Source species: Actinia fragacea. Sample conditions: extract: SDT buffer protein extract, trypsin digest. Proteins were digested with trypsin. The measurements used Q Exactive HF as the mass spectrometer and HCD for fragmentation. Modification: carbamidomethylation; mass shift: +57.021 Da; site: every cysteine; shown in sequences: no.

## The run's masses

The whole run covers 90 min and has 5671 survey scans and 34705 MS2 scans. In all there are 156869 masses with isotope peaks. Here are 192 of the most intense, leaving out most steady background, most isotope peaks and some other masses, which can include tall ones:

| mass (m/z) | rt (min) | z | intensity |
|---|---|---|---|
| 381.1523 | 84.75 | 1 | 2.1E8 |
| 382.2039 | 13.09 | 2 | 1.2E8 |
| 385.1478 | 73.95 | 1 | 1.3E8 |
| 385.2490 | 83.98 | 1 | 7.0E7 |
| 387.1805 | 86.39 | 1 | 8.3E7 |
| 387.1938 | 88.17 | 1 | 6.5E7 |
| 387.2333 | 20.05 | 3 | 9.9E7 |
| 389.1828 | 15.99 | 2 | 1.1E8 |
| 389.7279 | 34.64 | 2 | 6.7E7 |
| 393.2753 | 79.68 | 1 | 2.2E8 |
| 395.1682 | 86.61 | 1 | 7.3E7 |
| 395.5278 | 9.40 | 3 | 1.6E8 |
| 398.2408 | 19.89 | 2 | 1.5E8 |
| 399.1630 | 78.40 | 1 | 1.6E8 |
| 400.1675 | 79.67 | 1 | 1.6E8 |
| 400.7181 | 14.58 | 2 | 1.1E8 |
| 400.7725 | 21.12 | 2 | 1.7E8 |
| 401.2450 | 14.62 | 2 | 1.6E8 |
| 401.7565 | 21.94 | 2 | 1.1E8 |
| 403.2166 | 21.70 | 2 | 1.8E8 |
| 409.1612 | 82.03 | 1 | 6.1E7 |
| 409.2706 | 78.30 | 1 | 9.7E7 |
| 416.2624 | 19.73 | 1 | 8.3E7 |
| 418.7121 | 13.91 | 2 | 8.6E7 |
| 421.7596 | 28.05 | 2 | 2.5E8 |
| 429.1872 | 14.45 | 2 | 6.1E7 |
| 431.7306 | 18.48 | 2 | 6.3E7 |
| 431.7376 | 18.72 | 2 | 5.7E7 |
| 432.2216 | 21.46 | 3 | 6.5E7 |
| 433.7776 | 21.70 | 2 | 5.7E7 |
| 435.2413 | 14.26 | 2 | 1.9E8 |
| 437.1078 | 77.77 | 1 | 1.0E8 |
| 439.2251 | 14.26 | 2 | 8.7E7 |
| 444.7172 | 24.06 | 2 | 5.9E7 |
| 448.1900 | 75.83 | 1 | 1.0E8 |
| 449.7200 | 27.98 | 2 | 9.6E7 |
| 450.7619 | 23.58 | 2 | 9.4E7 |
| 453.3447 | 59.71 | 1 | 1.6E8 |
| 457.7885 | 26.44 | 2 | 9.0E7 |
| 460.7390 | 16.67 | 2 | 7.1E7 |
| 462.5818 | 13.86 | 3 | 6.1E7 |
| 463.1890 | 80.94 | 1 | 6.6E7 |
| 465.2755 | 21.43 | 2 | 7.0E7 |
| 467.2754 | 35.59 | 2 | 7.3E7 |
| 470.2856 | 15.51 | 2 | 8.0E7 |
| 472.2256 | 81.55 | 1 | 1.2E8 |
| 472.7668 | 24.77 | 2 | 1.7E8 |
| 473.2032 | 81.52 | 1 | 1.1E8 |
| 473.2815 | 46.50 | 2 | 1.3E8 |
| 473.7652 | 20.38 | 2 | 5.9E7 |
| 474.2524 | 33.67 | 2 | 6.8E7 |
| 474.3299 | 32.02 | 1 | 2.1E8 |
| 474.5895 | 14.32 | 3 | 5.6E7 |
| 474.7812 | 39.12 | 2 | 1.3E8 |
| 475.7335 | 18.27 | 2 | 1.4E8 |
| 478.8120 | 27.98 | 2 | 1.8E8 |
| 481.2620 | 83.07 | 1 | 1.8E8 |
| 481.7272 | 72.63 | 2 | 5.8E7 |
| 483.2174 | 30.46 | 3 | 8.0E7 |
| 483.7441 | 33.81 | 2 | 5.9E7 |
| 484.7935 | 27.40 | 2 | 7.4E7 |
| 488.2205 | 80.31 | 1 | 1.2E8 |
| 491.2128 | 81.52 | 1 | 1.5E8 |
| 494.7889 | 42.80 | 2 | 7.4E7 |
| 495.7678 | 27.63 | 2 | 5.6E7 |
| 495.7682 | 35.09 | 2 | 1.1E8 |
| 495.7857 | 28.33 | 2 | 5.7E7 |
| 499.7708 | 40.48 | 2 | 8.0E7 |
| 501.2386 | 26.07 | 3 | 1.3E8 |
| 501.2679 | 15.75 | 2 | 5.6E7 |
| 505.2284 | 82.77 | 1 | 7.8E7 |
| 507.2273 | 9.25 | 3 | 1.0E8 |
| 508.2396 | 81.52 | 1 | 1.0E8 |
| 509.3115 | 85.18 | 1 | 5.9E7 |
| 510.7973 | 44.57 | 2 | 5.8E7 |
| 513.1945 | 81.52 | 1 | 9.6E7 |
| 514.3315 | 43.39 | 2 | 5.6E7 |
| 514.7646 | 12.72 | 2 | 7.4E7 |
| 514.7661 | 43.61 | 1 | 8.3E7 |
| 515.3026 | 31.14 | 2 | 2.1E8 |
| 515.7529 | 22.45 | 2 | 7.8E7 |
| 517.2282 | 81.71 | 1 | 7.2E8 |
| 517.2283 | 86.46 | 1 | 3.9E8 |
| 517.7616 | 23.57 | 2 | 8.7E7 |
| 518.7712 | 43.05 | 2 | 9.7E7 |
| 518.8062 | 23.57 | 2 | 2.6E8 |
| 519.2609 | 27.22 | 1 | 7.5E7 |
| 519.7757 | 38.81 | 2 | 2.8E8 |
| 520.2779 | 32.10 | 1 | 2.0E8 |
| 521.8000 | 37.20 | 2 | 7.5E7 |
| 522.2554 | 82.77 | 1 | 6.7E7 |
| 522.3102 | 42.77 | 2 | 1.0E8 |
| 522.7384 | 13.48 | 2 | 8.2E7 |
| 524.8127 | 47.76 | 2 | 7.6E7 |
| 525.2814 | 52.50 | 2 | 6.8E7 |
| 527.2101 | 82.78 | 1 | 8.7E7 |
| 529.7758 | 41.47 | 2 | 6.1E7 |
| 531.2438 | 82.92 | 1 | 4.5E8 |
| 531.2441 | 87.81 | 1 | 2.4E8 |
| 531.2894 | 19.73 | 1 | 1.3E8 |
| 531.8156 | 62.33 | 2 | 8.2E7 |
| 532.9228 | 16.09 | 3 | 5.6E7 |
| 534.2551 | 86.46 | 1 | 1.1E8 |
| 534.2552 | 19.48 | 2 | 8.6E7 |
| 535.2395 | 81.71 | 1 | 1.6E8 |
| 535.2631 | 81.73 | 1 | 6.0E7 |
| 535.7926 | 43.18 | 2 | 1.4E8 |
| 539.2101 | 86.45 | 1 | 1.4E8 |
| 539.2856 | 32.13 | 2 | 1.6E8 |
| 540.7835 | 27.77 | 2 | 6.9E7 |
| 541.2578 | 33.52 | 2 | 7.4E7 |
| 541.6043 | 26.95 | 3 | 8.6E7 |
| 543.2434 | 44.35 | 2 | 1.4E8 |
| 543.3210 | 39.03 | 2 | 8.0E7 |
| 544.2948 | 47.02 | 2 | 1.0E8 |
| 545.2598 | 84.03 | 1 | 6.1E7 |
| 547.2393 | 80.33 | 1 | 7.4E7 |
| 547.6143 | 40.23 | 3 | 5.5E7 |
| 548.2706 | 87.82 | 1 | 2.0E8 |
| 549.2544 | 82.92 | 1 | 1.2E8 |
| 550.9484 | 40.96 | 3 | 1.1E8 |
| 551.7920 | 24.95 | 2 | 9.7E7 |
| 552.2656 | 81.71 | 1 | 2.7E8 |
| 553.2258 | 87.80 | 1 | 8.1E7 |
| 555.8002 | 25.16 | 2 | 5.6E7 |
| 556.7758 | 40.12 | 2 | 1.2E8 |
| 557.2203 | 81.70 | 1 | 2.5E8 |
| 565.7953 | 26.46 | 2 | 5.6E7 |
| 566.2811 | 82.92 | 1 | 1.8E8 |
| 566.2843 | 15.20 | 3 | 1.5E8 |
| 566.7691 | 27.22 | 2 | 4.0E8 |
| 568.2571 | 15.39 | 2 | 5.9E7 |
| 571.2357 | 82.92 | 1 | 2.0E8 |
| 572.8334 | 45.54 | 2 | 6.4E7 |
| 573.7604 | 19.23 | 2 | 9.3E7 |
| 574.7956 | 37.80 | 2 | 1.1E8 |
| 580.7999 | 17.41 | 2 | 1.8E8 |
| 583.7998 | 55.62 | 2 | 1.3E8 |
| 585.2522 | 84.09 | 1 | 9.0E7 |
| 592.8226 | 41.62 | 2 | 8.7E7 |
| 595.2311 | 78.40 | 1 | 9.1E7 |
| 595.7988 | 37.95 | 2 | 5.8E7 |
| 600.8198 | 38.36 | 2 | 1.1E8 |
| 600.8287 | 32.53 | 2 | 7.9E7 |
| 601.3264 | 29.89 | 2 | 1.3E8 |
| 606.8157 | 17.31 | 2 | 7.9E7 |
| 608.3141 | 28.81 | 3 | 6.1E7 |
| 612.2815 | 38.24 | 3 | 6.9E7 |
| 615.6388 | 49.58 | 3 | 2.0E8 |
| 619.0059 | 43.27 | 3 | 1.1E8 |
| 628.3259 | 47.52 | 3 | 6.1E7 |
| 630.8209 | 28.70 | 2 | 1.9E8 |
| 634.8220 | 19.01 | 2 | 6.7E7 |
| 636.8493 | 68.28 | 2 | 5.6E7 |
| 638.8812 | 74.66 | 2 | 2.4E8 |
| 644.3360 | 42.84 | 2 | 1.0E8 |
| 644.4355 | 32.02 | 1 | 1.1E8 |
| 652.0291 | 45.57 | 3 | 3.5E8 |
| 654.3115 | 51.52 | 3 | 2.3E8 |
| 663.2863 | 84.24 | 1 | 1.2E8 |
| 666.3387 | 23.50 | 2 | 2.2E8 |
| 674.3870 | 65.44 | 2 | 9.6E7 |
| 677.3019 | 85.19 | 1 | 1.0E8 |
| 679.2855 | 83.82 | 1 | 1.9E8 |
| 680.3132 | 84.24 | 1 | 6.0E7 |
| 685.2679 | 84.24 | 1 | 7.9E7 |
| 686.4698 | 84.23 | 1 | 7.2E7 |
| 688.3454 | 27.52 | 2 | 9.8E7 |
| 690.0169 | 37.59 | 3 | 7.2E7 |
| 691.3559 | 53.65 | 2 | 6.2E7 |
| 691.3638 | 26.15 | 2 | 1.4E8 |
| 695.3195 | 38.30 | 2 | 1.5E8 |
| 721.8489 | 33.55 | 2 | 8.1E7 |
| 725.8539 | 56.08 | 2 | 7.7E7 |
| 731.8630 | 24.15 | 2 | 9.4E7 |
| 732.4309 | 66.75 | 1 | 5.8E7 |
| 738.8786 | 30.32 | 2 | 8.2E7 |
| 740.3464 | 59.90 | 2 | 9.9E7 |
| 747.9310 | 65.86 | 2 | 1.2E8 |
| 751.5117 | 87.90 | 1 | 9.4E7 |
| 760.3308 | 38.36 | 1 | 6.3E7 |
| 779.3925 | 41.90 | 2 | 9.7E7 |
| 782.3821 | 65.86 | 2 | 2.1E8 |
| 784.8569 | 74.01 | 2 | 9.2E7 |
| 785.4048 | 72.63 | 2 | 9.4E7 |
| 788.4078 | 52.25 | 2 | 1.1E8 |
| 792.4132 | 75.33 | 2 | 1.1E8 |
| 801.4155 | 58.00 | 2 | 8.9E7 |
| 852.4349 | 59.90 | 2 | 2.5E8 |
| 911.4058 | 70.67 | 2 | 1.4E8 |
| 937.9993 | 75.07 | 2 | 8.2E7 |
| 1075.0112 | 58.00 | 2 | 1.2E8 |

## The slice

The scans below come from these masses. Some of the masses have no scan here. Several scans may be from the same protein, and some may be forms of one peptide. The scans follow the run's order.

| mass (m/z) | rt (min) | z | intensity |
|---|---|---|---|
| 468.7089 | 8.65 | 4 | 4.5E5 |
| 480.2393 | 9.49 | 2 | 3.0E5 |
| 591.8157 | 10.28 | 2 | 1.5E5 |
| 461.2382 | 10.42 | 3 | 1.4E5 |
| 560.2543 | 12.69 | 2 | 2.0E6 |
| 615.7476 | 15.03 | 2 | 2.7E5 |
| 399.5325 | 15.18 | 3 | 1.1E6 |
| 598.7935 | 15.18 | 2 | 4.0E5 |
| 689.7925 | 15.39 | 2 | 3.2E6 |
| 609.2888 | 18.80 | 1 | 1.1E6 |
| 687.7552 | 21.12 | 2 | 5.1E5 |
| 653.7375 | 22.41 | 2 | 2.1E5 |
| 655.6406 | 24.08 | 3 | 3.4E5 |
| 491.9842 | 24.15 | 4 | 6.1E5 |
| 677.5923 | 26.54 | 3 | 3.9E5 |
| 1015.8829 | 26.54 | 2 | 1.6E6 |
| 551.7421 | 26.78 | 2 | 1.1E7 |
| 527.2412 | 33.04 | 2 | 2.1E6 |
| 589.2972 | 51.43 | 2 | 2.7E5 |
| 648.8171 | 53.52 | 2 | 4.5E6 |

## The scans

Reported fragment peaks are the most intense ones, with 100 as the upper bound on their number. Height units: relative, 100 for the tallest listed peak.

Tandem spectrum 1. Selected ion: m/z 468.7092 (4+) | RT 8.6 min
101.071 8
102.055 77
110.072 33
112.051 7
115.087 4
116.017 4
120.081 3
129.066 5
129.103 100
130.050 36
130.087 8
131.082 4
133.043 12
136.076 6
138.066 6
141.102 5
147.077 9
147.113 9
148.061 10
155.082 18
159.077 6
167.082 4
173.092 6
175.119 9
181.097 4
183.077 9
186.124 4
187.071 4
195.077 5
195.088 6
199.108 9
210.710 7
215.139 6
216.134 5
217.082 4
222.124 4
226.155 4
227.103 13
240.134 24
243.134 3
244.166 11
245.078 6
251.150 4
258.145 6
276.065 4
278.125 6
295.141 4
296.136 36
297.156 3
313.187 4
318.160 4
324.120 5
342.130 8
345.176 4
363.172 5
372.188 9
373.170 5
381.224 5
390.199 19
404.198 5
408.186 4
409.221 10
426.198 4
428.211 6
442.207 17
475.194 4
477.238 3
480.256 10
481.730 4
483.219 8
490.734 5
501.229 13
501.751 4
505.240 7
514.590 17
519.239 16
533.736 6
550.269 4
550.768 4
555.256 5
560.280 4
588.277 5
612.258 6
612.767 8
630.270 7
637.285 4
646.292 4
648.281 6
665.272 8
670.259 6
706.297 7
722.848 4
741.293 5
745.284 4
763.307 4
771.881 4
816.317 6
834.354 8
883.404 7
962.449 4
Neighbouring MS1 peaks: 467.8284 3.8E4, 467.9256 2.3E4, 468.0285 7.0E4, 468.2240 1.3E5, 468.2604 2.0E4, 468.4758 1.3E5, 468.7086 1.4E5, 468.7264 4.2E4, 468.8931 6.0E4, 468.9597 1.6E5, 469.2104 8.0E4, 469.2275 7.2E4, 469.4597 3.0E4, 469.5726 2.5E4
Ranked matches: unassigned

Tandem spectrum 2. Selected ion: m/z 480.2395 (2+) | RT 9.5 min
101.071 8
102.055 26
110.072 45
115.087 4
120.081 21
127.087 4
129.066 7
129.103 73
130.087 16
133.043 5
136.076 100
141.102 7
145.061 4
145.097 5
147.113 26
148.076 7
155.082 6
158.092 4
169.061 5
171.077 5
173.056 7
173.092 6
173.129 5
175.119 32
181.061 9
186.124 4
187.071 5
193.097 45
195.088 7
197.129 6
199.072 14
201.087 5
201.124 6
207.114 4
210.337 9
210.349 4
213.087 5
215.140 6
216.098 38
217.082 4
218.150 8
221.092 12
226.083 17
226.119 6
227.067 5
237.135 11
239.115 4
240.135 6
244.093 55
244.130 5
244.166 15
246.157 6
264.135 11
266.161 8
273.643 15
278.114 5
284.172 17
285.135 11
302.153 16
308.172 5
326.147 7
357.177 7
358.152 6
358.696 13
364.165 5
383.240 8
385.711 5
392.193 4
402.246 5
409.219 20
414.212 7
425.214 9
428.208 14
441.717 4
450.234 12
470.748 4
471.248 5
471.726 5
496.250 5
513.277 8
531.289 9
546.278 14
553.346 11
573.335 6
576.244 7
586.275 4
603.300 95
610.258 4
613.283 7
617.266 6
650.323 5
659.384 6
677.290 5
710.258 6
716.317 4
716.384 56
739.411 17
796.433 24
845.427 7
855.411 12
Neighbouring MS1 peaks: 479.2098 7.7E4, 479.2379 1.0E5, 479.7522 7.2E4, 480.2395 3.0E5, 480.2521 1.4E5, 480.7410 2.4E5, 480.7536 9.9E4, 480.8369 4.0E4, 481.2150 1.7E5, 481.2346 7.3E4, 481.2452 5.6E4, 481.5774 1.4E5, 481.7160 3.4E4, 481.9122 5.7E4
Ranked matches:
1) NEIGHYAR: 99%
Protein: Cellular nucleic acid-binding protein-like (LOC116305876, A0A6P8IX35, Actinia tenebrosa)
Peaks accounted for: 175.12 = y(1), 246.16 = y(2), 409.22 = y(3), 546.28 = y(4), 273.64 = y(4)^2+, 603.30 = y(5), 302.15 = y(5)^2+, 716.38 = y(6), 358.70 = y(6)^2+, 845.43 = y(7), 244.09 = b(2), 357.18 = b(3), 158.09 = y(1)-NH3, 392.19 = y(3)-NH3, 586.28 = y(5)-NH3, 414.21 = y(7)-H2O^2+, 226.08 = b(2)-H2O, 227.07 = b(2)-NH3, 216.10 = a(2), 471.73 = precursor-NH3^2+, 195.09 = GH internal, 308.17 = IGH internal, 358.15 = GHY internal, 102.06 = imm. E, 110.07 = imm. H, 136.08 = imm. Y

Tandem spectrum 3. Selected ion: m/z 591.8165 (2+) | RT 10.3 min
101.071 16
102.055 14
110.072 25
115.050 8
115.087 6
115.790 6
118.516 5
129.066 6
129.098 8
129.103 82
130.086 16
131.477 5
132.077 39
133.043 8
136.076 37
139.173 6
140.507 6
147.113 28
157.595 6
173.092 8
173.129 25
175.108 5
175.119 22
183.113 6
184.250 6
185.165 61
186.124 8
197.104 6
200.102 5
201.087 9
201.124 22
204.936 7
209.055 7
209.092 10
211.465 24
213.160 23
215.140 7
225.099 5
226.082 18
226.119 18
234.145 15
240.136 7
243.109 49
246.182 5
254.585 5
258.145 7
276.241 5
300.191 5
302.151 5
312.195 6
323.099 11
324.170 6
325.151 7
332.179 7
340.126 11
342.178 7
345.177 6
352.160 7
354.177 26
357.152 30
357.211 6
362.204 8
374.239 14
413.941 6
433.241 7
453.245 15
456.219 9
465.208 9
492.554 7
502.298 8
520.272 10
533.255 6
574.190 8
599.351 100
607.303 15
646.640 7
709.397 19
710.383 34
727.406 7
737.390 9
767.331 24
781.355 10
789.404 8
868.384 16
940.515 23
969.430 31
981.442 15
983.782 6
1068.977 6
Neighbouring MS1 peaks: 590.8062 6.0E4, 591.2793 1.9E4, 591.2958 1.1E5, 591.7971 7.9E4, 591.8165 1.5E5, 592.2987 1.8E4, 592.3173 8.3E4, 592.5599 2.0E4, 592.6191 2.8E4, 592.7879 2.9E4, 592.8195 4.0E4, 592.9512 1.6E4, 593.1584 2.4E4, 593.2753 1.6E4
Ranked matches:
1) NQNVQPQQVK: 99%
Protein: Calbindin-32-like isoform X1 (LOC116306424, A0A6P8J2P9, Actinia tenebrosa)
Peaks accounted for: 147.11 = y(1), 246.18 = y(2), 374.24 = y(3), 502.30 = y(4), 599.35 = y(5), 727.41 = y(6), 940.52 = y(8), 243.11 = b(2), 357.15 = b(3), 456.22 = b(4), 129.10 = y(1)-H2O, 130.09 = y(1)-NH3, 357.21 = y(3)-NH3, 710.38 = y(6)-NH3, 225.10 = b(2)-H2O, 226.08 = b(2)-NH3, 340.13 = b(3)-NH3, 342.18 = QNV internal, 354.18 = QPQ internal, 453.25 = VQPQ internal, 101.07 = imm. Q

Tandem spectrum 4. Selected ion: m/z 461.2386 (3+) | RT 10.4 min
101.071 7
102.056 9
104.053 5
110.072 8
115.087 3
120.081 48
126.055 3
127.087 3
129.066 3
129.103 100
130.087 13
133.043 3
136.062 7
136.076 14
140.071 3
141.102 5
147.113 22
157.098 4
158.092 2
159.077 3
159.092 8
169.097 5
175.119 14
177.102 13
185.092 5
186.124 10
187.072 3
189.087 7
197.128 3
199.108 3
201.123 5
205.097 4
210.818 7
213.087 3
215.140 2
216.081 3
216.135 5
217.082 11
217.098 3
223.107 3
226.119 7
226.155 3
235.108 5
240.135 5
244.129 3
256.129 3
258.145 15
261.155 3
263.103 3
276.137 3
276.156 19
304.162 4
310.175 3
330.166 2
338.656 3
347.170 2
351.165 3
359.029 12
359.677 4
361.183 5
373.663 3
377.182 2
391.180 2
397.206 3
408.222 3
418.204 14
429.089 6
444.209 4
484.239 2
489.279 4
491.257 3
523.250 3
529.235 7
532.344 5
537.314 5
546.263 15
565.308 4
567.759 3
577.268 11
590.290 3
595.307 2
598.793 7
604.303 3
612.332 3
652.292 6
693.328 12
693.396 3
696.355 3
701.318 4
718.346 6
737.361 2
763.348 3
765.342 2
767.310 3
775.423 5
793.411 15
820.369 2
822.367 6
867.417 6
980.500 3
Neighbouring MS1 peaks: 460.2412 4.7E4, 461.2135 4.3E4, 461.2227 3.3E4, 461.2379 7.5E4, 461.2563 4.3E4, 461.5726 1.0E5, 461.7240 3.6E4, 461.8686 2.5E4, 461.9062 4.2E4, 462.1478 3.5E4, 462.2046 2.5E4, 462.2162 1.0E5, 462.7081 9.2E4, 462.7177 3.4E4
Ranked matches:
1) GKSELSKEDFNK: 99%
Protein: Calbindin-32-like isoform X1 (LOC116306424, A0A6P8J2P9, Actinia tenebrosa)
Peaks accounted for: 147.11 = y(1), 261.16 = y(2), 408.22 = y(3), 523.25 = y(4), 652.29 = y(5), 867.42 = y(7), 980.50 = y(8), 598.79 = y(10)^2+, 186.12 = b(2), 258.15 = b(5)^2+, 129.10 = y(1)-H2O, 130.09 = y(1)-NH3, 244.13 = y(2)-NH3, 546.26 = y(9)-H2O^2+, 169.10 = b(2)-NH3, 256.13 = b(3)-NH3, 330.17 = SEL internal, 102.06 = imm. E, 120.08 = imm. F

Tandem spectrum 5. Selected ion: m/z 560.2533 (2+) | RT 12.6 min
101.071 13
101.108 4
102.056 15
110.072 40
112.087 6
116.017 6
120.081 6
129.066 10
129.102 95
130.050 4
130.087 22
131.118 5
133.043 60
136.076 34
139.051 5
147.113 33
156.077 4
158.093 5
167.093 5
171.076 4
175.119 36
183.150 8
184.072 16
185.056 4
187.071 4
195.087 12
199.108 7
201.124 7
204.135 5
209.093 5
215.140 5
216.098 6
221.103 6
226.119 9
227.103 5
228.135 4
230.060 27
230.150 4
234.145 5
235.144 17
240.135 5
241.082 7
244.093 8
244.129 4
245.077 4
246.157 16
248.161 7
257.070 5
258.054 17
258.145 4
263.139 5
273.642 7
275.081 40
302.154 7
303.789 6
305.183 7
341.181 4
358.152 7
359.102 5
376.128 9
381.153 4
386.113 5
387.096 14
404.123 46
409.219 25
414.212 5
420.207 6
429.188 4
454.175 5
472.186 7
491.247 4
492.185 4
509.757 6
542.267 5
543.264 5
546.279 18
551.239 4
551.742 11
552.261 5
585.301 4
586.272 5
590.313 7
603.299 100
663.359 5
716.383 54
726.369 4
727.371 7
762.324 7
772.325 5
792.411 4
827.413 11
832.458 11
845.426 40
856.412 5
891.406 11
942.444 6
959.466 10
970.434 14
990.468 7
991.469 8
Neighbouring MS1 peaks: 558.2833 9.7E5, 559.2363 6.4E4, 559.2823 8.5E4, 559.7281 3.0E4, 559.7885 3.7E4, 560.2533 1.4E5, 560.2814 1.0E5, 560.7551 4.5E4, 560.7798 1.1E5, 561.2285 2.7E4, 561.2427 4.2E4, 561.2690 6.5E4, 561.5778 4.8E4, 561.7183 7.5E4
Against scan 2, this peptide measures about 160.03 Da heavier. Recurring here: scan 2's y(2), y(3), y(4), y(4)^2+, y(5), y(5)^2+, y(6) and y(7). Shifted by that mass: that scan's b(2) to 404.12 (b(3) here).
Ranked matches:
1) CNEIGHYAR: 99%
Protein: Cellular nucleic acid-binding protein-like (LOC116305876, A0A6P8IX35, Actinia tenebrosa)
Peaks accounted for: 175.12 = y(1), 246.16 = y(2), 409.22 = y(3), 546.28 = y(4), 273.64 = y(4)^2+, 603.30 = y(5), 302.15 = y(5)^2+, 716.38 = y(6), 845.43 = y(7), 959.47 = y(8), 275.08 = b(2), 404.12 = b(3), 158.09 = y(1)-NH3, 586.27 = y(5)-NH3, 827.41 = y(7)-H2O, 414.21 = y(7)-H2O^2+, 942.44 = y(8)-NH3, 257.07 = b(2)-H2O, 258.05 = b(2)-NH3, 386.11 = b(3)-H2O, 387.10 = b(3)-NH3, 133.04 = a(1), 376.13 = a(3), 551.74 = precursor-NH3^2+, 167.09 = GH-CO internal, 195.09 = GH internal, 216.10 = NE-CO internal, 244.09 = NE internal, 358.15 = GHY internal, 429.19 = GHYA internal, 102.06 = imm. E, 110.07 = imm. H, 112.09 = imm. R-NH3, 136.08 = imm. Y

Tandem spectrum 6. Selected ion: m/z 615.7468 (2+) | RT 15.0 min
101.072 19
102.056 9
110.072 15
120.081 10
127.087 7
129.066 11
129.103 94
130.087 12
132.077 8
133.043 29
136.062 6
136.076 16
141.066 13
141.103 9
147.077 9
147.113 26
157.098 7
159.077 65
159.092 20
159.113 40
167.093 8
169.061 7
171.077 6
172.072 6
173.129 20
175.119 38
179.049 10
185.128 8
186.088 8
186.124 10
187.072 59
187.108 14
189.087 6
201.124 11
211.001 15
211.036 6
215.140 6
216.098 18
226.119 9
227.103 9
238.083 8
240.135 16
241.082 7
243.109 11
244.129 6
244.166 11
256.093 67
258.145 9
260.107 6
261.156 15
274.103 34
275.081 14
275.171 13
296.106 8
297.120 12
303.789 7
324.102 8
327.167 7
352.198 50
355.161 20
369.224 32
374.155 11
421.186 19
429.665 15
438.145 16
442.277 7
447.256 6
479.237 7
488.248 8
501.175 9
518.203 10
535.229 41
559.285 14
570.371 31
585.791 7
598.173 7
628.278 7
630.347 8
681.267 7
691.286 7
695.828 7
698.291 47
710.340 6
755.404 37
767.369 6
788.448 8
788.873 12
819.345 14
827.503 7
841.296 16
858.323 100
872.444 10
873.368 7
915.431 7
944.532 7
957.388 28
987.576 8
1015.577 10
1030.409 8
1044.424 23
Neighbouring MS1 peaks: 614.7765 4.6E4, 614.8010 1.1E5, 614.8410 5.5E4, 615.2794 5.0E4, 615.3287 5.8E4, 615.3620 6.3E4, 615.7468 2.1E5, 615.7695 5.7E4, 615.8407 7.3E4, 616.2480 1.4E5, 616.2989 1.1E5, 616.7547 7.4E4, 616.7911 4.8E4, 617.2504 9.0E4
Ranked matches:
1) DASVCYNCNK: 99%
Protein: Cellular nucleic acid-binding protein-like (LOC116305876, A0A6P8IX35, Actinia tenebrosa)
Peaks accounted for: 147.11 = y(1), 261.16 = y(2), 421.19 = y(3), 535.23 = y(4), 698.29 = y(5), 858.32 = y(6), 429.67 = y(6)^2+, 957.39 = y(7), 1044.42 = y(8), 187.07 = b(2), 274.10 = b(3), 129.10 = y(1)-H2O, 130.09 = y(1)-NH3, 244.13 = y(2)-NH3, 518.20 = y(4)-NH3, 681.27 = y(5)-NH3, 841.30 = y(6)-NH3, 169.06 = b(2)-H2O, 256.09 = b(3)-H2O, 355.16 = b(4)-H2O, 159.08 = a(2), 240.14 = ASV-H2O internal, 258.15 = ASV internal, 438.15 = CYN internal, 598.17 = CYNC internal, 133.04 = imm. C(cam), 136.08 = imm. Y

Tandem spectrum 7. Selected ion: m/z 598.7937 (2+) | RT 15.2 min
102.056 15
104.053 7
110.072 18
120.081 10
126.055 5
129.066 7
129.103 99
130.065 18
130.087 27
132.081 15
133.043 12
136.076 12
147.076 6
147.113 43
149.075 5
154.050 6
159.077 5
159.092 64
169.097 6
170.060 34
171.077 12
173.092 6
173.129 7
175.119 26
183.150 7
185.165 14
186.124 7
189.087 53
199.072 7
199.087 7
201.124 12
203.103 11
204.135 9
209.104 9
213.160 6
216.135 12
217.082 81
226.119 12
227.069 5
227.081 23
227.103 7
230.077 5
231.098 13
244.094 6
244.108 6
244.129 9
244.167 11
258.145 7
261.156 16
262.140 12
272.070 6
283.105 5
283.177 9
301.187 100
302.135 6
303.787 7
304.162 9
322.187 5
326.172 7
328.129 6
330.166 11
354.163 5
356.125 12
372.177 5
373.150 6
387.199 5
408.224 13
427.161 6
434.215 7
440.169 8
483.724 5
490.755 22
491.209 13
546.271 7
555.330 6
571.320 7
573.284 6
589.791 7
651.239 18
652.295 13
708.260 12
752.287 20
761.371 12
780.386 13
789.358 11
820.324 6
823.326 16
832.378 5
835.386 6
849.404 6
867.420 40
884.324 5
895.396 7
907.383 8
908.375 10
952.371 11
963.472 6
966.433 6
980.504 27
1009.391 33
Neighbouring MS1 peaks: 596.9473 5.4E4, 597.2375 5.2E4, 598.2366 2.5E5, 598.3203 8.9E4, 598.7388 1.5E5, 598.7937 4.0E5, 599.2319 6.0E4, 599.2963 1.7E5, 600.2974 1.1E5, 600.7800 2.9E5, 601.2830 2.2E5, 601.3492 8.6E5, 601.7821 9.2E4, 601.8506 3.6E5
Compared with scan 4, the neutral mass is about 185.12 Da lighter. Recurring here: that scan's y(1), y(2), y(3), y(5), y(7) and y(8).
Ranked matches:
1) SELSKEDFNK: 99%
Protein: Calbindin-32-like isoform X1 (LOC116306424, A0A6P8J2P9, Actinia tenebrosa)
Peaks accounted for: 147.11 = y(1), 261.16 = y(2), 408.22 = y(3), 652.30 = y(5), 780.39 = y(6), 867.42 = y(7), 434.22 = y(7)^2+, 980.50 = y(8), 490.76 = y(8)^2+, 217.08 = b(2), 330.17 = b(3), 789.36 = b(7), 129.10 = y(1)-H2O, 130.09 = y(1)-NH3, 244.13 = y(2)-NH3, 849.40 = y(7)-H2O, 963.47 = y(8)-NH3, 546.27 = y(9)-H2O^2+, 199.07 = b(2)-H2O, 189.09 = a(2), 761.37 = a(7), 589.79 = precursor-H2O^2+, 102.06 = imm. E, 120.08 = imm. F
Likely also present: WGEATCNDDK/2 at m/z 598.24, with 244.11 = b(2), 262.14 = y(2), 373.15 = b(3), 491.21 = y(4), 651.24 = y(5), 752.29 = y(6), 823.33 = y(7), 952.37 = y(8), 1009.39 = y(9)

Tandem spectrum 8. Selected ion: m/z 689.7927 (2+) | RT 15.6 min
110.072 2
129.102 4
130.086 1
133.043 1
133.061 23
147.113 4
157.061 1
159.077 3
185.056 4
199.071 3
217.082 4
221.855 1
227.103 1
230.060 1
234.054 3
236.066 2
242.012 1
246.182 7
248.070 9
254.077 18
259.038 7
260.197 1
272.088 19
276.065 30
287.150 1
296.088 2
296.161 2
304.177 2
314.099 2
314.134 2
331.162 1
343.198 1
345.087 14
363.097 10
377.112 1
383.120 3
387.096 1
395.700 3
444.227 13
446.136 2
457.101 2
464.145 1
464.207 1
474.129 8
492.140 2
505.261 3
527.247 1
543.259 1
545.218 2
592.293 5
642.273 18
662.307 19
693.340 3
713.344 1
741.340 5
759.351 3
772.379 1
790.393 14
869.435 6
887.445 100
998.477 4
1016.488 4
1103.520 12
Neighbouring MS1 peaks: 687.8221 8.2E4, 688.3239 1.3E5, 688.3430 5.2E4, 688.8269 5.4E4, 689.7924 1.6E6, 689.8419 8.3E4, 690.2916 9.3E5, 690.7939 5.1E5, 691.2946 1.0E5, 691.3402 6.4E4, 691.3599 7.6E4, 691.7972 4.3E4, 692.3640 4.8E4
Ranked matches:
1) DCSEPPTSGSDVK: 99%
Protein: Cellular nucleic acid-binding protein-like (LOC116305876, A0A6P8IX35, Actinia tenebrosa)
Peaks accounted for: 147.11 = y(1), 246.18 = y(2), 505.26 = y(5), 592.29 = y(6), 693.34 = y(7), 790.39 = y(8), 395.70 = y(8)^2+, 887.45 = y(9), 444.23 = y(9)^2+, 1016.49 = y(10), 1103.52 = y(11), 276.07 = b(2), 363.10 = b(3), 492.14 = b(4), 129.10 = y(1)-H2O, 130.09 = y(1)-NH3, 343.20 = y(3)-H2O, 772.38 = y(8)-H2O, 869.44 = y(9)-H2O, 998.48 = y(10)-H2O, 543.26 = y(11)-H2O^2+, 345.09 = b(3)-H2O, 474.13 = b(4)-H2O, 248.07 = a(2), 464.15 = a(4), 199.07 = SE-H2O internal, 217.08 = SE internal, 227.10 = EP internal, 296.16 = PPT internal, 314.13 = SEP internal, 377.11 = CSE internal, 527.25 = PPTSGS internal, 545.22 = PTSGSD internal, 133.04 = imm. C(cam)

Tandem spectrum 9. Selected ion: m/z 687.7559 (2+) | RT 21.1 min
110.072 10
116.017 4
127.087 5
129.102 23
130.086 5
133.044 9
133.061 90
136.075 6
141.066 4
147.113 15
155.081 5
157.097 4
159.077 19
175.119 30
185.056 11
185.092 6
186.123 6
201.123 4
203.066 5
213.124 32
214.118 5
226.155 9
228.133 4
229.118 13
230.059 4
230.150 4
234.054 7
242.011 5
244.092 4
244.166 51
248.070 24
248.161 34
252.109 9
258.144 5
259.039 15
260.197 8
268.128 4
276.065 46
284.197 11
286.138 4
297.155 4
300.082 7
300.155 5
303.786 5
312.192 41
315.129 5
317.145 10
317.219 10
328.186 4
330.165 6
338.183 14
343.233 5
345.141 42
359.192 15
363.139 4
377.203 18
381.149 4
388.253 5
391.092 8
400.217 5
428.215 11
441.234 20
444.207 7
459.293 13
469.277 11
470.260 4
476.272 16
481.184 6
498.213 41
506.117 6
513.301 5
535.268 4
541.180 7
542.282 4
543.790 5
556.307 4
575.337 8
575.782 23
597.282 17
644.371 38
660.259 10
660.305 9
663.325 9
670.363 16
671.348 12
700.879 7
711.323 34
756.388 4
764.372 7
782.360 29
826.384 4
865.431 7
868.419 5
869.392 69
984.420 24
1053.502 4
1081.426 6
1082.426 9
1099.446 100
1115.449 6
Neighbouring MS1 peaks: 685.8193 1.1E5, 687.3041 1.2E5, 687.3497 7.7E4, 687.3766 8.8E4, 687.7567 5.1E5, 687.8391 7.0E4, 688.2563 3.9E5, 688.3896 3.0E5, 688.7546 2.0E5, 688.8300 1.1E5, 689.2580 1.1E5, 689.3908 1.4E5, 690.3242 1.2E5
Ranked matches:
1) DCN[Deamidated]DSANVCYR: 99%
Protein: Cellular nucleic acid-binding protein-like (LOC116305876, A0A6P8IX35, Actinia tenebrosa)
Peaks accounted for: 175.12 = y(1), 338.18 = y(2), 498.21 = y(3), 597.28 = y(4), 711.32 = y(5), 782.36 = y(6), 869.39 = y(7), 984.42 = y(8), 1099.45 = y(9), 276.07 = b(2), 391.09 = b(3), 506.12 = b(4), 481.18 = y(3)-NH3, 1081.43 = y(9)-H2O, 1082.43 = y(9)-NH3, 248.07 = a(2), 133.04 = imm. C(cam), 136.08 = imm. Y

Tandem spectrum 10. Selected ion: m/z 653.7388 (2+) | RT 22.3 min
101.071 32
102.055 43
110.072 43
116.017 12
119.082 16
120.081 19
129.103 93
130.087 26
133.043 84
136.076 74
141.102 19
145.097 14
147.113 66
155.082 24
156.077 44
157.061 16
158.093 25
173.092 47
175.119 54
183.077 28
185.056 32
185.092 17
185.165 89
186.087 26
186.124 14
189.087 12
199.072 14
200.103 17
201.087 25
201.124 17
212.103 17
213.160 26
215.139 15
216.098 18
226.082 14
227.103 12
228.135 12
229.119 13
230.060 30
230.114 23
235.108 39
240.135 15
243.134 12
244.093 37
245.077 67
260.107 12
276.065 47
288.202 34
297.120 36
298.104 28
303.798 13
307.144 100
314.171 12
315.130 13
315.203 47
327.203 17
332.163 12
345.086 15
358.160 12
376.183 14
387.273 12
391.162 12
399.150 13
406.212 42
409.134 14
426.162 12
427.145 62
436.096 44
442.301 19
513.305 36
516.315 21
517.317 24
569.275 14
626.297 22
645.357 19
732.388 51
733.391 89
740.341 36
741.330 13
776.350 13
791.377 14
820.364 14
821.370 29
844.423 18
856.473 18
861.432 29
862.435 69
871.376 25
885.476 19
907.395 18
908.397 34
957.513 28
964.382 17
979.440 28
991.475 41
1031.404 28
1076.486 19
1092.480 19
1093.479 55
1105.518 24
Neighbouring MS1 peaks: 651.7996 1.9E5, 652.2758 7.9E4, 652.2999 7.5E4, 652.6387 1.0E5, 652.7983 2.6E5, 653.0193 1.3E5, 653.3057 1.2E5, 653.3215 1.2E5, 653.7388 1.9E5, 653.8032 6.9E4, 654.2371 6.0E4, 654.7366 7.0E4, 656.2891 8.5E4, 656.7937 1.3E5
Ranked matches:
1) CDCMNGYVCK: 99%
Protein: Uncharacterized protein LOC116295612 (LOC116295612, A0A6P8I3E8, Actinia tenebrosa)
Peaks accounted for: 147.11 = y(1), 307.14 = y(2), 406.21 = y(3), 569.28 = y(4), 626.30 = y(5), 740.34 = y(6), 871.38 = y(7), 1031.40 = y(8), 276.07 = b(2), 436.10 = b(3), 129.10 = y(1)-H2O, 130.09 = y(1)-NH3, 133.04 = a(1), 136.08 = imm. Y

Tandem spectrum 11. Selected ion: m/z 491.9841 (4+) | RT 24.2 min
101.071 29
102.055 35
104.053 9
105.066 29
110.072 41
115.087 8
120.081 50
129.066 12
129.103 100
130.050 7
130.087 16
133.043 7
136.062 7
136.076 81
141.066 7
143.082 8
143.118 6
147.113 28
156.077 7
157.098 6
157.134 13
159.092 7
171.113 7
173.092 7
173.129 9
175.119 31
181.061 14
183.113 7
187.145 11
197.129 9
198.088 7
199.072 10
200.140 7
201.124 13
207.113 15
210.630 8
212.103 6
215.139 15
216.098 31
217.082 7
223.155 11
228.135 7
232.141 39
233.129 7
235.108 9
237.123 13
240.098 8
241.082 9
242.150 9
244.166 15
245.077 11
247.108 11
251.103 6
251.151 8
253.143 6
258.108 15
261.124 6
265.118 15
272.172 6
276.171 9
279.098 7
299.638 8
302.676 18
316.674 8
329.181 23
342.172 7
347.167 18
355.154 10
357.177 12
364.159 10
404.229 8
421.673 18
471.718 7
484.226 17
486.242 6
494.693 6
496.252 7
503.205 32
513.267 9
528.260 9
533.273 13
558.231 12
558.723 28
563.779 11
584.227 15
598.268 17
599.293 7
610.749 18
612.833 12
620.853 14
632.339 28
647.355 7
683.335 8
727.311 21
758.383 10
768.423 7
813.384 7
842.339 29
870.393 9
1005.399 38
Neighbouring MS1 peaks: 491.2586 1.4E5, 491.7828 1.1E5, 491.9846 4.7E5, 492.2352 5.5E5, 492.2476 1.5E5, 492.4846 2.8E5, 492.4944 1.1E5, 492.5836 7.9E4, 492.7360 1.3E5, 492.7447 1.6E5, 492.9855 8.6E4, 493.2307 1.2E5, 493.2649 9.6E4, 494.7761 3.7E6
Ranked matches:
1) FKQEVLSQYDENHDGR: 99%
Protein: Calbindin-32-like isoform X1 (LOC116306424, A0A6P8J2P9, Actinia tenebrosa)
Peaks accounted for: 175.12 = y(1), 232.14 = y(2), 347.17 = y(3), 484.23 = y(4), 598.27 = y(5), 299.64 = y(5)^2+, 727.31 = y(6), 364.16 = y(6)^2+, 842.34 = y(7), 421.67 = y(7)^2+, 1005.40 = y(8), 503.21 = y(8)^2+, 610.75 = y(10)^2+, 276.17 = b(2), 404.23 = b(3), 533.27 = b(4), 632.34 = b(5), 316.67 = b(5)^2+, 355.15 = y(6)-H2O^2+, 494.69 = y(8)-NH3^2+, 558.23 = y(9)-H2O^2+, 558.72 = y(9)-NH3^2+, 329.18 = LSQ internal, 357.18 = QEV internal, 101.07 = imm. Q, 102.06 = imm. E, 110.07 = imm. H, 120.08 = imm. F, 136.08 = imm. Y

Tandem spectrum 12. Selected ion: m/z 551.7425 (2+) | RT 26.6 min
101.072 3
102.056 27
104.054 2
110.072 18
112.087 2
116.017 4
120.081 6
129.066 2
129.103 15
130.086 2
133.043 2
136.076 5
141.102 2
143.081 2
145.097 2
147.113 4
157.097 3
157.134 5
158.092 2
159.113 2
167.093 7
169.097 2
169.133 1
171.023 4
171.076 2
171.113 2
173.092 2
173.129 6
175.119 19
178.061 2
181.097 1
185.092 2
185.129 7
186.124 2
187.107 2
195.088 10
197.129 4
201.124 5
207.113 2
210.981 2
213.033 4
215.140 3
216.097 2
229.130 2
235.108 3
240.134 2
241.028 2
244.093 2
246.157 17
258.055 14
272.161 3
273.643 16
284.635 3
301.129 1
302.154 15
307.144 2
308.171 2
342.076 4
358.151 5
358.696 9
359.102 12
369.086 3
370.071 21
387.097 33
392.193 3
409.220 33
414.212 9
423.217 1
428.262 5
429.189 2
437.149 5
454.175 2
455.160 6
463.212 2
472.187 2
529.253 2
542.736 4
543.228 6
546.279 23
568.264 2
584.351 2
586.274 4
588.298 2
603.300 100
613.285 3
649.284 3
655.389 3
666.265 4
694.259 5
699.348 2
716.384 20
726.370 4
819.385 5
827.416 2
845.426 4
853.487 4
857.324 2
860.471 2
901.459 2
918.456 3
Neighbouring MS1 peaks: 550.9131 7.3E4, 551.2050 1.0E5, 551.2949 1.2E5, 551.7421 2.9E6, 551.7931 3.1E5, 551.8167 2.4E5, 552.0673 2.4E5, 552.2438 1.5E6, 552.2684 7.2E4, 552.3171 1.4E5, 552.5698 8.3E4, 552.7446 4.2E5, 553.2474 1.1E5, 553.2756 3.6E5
Compared with scan 5, the neutral mass is about 17.02 Da lighter. Shared peaks include that scan's y(2), y(3), y(4), y(4)^2+, y(5), y(5)^2+, y(6) and y(7). Shifted by that mass: scan 5's b(2) to 258.06, b(3) to 387.10.
Ranked matches:
1) CN[Ammonia-loss]EIGHYAR: 90%
Protein: Cellular nucleic acid-binding protein-like (LOC116305876, A0A6P8IX35, Actinia tenebrosa)
Peaks accounted for: 175.12 = y(1), 246.16 = y(2), 409.22 = y(3), 546.28 = y(4), 273.64 = y(4)^2+, 603.30 = y(5), 302.15 = y(5)^2+, 716.38 = y(6), 358.70 = y(6)^2+, 845.43 = y(7), 423.22 = y(7)^2+, 258.06 = b(2), 387.10 = b(3), 694.26 = b(6), 857.32 = b(7), 158.09 = y(1)-NH3, 229.13 = y(2)-NH3, 392.19 = y(3)-NH3, 529.25 = y(4)-NH3, 586.27 = y(5)-NH3, 827.42 = y(7)-H2O, 414.21 = y(7)-H2O^2+, 463.21 = y(8)-NH3^2+, 241.03 = b(2)-NH3, 369.09 = b(3)-H2O, 370.07 = b(3)-NH3, 133.04 = a(1), 359.10 = a(3), 666.27 = a(6), 542.74 = precursor-H2O^2+, 543.23 = precursor-NH3^2+, 167.09 = GH-CO internal, 171.11 = IG internal, 195.09 = GH internal, 207.11 = YA-CO internal, 235.11 = YA internal, 301.13 = HY internal, 308.17 = IGH internal, 358.15 = GHY internal, 429.19 = GHYA internal, 102.06 = imm. E, 110.07 = imm. H, 112.09 = imm. R-NH3, 136.08 = imm. Y

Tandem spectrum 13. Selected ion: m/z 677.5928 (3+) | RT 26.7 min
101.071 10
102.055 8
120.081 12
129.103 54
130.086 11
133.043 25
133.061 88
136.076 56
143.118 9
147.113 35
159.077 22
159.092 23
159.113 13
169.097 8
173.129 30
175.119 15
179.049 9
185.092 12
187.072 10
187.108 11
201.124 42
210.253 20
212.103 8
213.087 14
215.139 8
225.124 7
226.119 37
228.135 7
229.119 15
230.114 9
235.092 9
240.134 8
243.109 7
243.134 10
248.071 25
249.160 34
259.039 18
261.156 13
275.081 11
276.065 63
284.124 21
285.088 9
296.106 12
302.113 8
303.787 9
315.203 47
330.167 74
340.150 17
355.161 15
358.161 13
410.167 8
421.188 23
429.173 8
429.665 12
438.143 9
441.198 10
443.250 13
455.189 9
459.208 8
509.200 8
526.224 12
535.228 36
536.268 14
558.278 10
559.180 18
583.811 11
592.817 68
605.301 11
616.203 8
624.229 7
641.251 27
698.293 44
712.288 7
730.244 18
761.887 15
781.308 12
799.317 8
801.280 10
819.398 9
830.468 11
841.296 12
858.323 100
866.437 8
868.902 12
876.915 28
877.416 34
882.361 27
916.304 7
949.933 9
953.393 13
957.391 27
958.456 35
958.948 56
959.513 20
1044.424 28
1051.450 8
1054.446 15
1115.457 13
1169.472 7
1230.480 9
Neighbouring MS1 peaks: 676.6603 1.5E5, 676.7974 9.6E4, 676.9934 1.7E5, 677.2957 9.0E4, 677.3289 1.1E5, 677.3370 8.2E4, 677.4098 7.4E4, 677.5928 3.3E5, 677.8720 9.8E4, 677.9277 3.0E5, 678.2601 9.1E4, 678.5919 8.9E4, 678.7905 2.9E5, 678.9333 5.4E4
Against scan 6, this peptide measures about 800.28 Da heavier. The peaks in common include that scan's y(2), y(3), y(4), y(5), y(6), y(6)^2+, y(7) and y(8).
Ranked matches:
1) DCPDAGNADASVCYNCNK: 99%
Protein: Cellular nucleic acid-binding protein-like (LOC116305876, A0A6P8IX35, Actinia tenebrosa)
Peaks accounted for: 147.11 = y(1), 261.16 = y(2), 421.19 = y(3), 535.23 = y(4), 698.29 = y(5), 858.32 = y(6), 429.67 = y(6)^2+, 957.39 = y(7), 1044.42 = y(8), 1115.46 = y(9), 1230.48 = y(10), 276.07 = b(2), 559.18 = b(5), 616.20 = b(6), 730.24 = b(7), 801.28 = b(8), 916.30 = b(9), 129.10 = y(1)-H2O, 130.09 = y(1)-NH3, 841.30 = y(6)-NH3, 248.07 = a(2), 243.11 = AGN internal, 284.12 = PDA internal, 438.14 = CYN internal, 455.19 = PDAGN internal, 526.22 = PDAGNA internal, 133.04 = imm. C(cam), 136.08 = imm. Y

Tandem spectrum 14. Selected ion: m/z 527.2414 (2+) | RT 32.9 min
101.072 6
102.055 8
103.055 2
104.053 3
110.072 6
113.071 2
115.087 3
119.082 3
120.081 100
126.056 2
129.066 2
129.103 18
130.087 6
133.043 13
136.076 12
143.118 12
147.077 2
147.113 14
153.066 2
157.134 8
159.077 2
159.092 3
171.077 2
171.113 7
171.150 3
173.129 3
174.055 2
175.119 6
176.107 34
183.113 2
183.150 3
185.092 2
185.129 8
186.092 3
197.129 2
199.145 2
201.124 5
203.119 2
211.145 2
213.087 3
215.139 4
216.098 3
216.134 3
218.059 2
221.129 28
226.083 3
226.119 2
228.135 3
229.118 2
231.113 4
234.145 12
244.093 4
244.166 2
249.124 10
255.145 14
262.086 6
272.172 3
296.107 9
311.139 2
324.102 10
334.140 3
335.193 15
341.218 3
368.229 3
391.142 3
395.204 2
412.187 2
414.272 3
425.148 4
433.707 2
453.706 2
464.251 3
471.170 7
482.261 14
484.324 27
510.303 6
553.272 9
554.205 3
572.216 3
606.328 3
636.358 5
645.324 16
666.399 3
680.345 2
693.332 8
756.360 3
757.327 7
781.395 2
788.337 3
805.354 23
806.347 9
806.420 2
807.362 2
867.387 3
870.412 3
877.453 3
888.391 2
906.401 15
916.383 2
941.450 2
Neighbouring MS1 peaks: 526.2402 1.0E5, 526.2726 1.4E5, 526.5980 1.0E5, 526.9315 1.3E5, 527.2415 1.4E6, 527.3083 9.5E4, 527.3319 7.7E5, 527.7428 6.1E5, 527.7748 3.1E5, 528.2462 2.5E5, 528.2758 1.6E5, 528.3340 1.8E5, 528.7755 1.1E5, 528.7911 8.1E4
Ranked matches:
1) FTCYFTSK: 99%
Protein: Uncharacterized protein LOC116295612 (LOC116295612, A0A6P8I3E8, Actinia tenebrosa)
Peaks accounted for: 147.11 = y(1), 234.15 = y(2), 335.19 = y(3), 482.26 = y(4), 645.32 = y(5), 805.35 = y(6), 906.40 = y(7), 453.71 = y(7)^2+, 249.12 = b(2), 572.22 = b(4), 129.10 = y(1)-H2O, 130.09 = y(1)-NH3, 216.13 = y(2)-H2O, 464.25 = y(4)-H2O, 888.39 = y(7)-H2O, 231.11 = b(2)-H2O, 391.14 = b(3)-H2O, 554.21 = b(4)-H2O, 221.13 = a(2), 262.09 = TC internal, 296.11 = CY-CO internal, 311.14 = YF internal, 324.10 = CY internal, 412.19 = YFT internal, 425.15 = TCY internal, 471.17 = CYF internal, 120.08 = imm. F, 133.04 = imm. C(cam), 136.08 = imm. Y

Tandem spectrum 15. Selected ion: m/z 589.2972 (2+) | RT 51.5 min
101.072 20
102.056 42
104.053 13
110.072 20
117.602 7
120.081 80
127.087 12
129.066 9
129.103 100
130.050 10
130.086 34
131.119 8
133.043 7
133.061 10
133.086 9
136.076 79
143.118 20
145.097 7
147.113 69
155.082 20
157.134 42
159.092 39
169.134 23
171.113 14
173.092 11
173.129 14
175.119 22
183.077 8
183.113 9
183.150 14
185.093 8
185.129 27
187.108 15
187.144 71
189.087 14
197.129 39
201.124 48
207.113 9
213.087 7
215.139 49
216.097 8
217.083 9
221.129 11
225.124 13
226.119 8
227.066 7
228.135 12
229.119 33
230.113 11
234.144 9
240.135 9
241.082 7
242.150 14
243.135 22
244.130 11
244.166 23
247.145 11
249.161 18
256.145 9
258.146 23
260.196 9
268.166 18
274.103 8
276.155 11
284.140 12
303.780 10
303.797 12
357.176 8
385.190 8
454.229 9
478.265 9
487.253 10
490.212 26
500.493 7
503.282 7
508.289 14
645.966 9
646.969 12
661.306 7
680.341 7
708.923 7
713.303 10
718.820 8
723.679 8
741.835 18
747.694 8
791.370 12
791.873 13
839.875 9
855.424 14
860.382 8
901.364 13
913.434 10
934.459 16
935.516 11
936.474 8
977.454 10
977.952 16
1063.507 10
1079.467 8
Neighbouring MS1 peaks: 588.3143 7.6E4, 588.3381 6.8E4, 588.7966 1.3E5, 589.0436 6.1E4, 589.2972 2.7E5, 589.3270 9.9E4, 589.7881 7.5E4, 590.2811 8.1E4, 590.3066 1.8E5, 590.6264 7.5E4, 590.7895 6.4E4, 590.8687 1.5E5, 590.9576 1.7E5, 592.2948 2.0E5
Ranked matches: unidentified

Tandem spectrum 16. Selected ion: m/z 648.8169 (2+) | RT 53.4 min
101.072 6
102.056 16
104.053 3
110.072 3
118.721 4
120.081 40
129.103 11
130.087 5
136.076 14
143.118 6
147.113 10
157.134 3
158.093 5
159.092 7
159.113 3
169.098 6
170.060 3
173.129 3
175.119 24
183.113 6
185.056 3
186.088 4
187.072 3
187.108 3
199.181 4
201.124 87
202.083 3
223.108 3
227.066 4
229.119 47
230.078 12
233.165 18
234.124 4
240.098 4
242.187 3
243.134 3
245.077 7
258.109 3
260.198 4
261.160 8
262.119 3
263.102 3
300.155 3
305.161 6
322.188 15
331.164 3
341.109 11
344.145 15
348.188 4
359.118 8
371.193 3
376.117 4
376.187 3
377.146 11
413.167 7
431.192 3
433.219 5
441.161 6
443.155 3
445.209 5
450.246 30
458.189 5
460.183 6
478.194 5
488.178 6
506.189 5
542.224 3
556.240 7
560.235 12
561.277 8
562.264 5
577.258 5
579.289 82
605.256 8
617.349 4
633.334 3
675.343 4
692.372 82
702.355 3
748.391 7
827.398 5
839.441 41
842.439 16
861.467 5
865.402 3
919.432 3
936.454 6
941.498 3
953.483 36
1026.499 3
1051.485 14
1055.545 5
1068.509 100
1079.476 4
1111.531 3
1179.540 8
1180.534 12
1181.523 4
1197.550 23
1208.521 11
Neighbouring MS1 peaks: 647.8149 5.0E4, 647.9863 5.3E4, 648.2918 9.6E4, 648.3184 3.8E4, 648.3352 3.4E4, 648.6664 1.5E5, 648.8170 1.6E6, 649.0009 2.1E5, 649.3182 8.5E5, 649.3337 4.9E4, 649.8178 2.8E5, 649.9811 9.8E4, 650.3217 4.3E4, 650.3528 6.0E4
Ranked matches:
1) VEDNFIEQFR: 99%
Protein: Calbindin-32-like isoform X1 (LOC116306424, A0A6P8J2P9, Actinia tenebrosa)
Peaks accounted for: 175.12 = y(1), 322.19 = y(2), 450.25 = y(3), 579.29 = y(4), 692.37 = y(5), 839.44 = y(6), 953.48 = y(7), 1068.51 = y(8), 1197.55 = y(9), 229.12 = b(2), 344.15 = b(3), 458.19 = b(4), 605.26 = b(5), 158.09 = y(1)-NH3, 305.16 = y(2)-NH3, 433.22 = y(3)-NH3, 561.28 = y(4)-H2O, 562.26 = y(4)-NH3, 675.34 = y(5)-NH3, 936.45 = y(7)-NH3, 1051.49 = y(8)-NH3, 1179.54 = y(9)-H2O, 1180.53 = y(9)-NH3, 441.16 = b(4)-NH3, 201.12 = a(2), 577.26 = a(5), 202.08 = DN-CO internal, 227.07 = ED-H2O internal, 230.08 = DN internal, 233.17 = FI-CO internal, 234.12 = NF-CO internal, 240.10 = EQ-H2O internal, 243.13 = IE internal, 245.08 = ED internal, 258.11 = EQ internal, 261.16 = FI internal, 262.12 = NF internal, 341.11 = EDN-H2O internal, 359.12 = EDN internal, 371.19 = IEQ internal, 377.15 = DNF internal, 506.19 = EDNF internal, 101.07 = imm. Q, 102.06 = imm. E, 120.08 = imm. F

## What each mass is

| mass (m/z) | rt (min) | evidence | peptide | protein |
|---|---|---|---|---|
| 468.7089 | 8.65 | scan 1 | no label | - |
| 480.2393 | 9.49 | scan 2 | NEIGHYAR | Cellular nucleic acid-binding protein-like (A0A6P8IX35) |
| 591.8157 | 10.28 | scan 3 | NQNVQPQQVK | Calbindin-32-like isoform X1 (A0A6P8J2P9) |
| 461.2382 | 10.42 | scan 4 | GKSELSKEDFNK | Calbindin-32-like isoform X1 (A0A6P8J2P9) |
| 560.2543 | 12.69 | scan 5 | CNEIGHYAR | Cellular nucleic acid-binding protein-like (A0A6P8IX35) |
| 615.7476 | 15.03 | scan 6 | DASVCYNCNK | Cellular nucleic acid-binding protein-like (A0A6P8IX35) |
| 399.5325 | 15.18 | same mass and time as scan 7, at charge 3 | SELSKEDFNK | Calbindin-32-like isoform X1 (A0A6P8J2P9) |
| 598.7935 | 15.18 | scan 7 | SELSKEDFNK | Calbindin-32-like isoform X1 (A0A6P8J2P9) |
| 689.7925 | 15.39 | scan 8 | DCSEPPTSGSDVK | Cellular nucleic acid-binding protein-like (A0A6P8IX35) |
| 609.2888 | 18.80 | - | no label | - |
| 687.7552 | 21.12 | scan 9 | DCN[Deamidated]DSANVCYR | Cellular nucleic acid-binding protein-like (A0A6P8IX35) |
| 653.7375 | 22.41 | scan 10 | CDCMNGYVCK | Uncharacterized protein LOC116295612 (A0A6P8I3E8) |
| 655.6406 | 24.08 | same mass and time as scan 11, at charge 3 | FKQEVLSQYDENHDGR | Calbindin-32-like isoform X1 (A0A6P8J2P9) |
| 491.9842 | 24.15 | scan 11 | FKQEVLSQYDENHDGR | Calbindin-32-like isoform X1 (A0A6P8J2P9) |
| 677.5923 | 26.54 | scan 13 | DCPDAGNADASVCYNCNK | Cellular nucleic acid-binding protein-like (A0A6P8IX35) |
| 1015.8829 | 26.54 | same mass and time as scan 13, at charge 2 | DCPDAGNADASVCYNCNK | Cellular nucleic acid-binding protein-like (A0A6P8IX35) |
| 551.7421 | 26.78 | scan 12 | CN[Ammonia-loss]EIGHYAR | Cellular nucleic acid-binding protein-like (A0A6P8IX35) |
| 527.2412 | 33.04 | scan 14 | FTCYFTSK | Uncharacterized protein LOC116295612 (A0A6P8I3E8) |
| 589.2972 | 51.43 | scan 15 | no label | - |
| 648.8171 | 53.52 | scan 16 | VEDNFIEQFR | Calbindin-32-like isoform X1 (A0A6P8J2P9) |

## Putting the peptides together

- Scans 2, 5, 6, 8, 9, 12 and 13: 6 peptides of Cellular nucleic acid-binding protein-like (LOC116305876, A0A6P8IX35, Actinia tenebrosa). These scans cover residues 74-91, 150-160, 170-182 and 186-194 of its 224 residues.
- Scans 3, 4, 7, 11 and 16: 5 peptides of Calbindin-32-like isoform X1 (LOC116306424, A0A6P8J2P9, Actinia tenebrosa). These scans cover residues 60-75, 139-148 and 177-198 of its 269 residues.
- Scans 10 and 14: 2 peptides of Uncharacterized protein LOC116295612 (LOC116295612, A0A6P8I3E8, Actinia tenebrosa). These scans cover residues 151-158 and 161-170 of its 195 residues.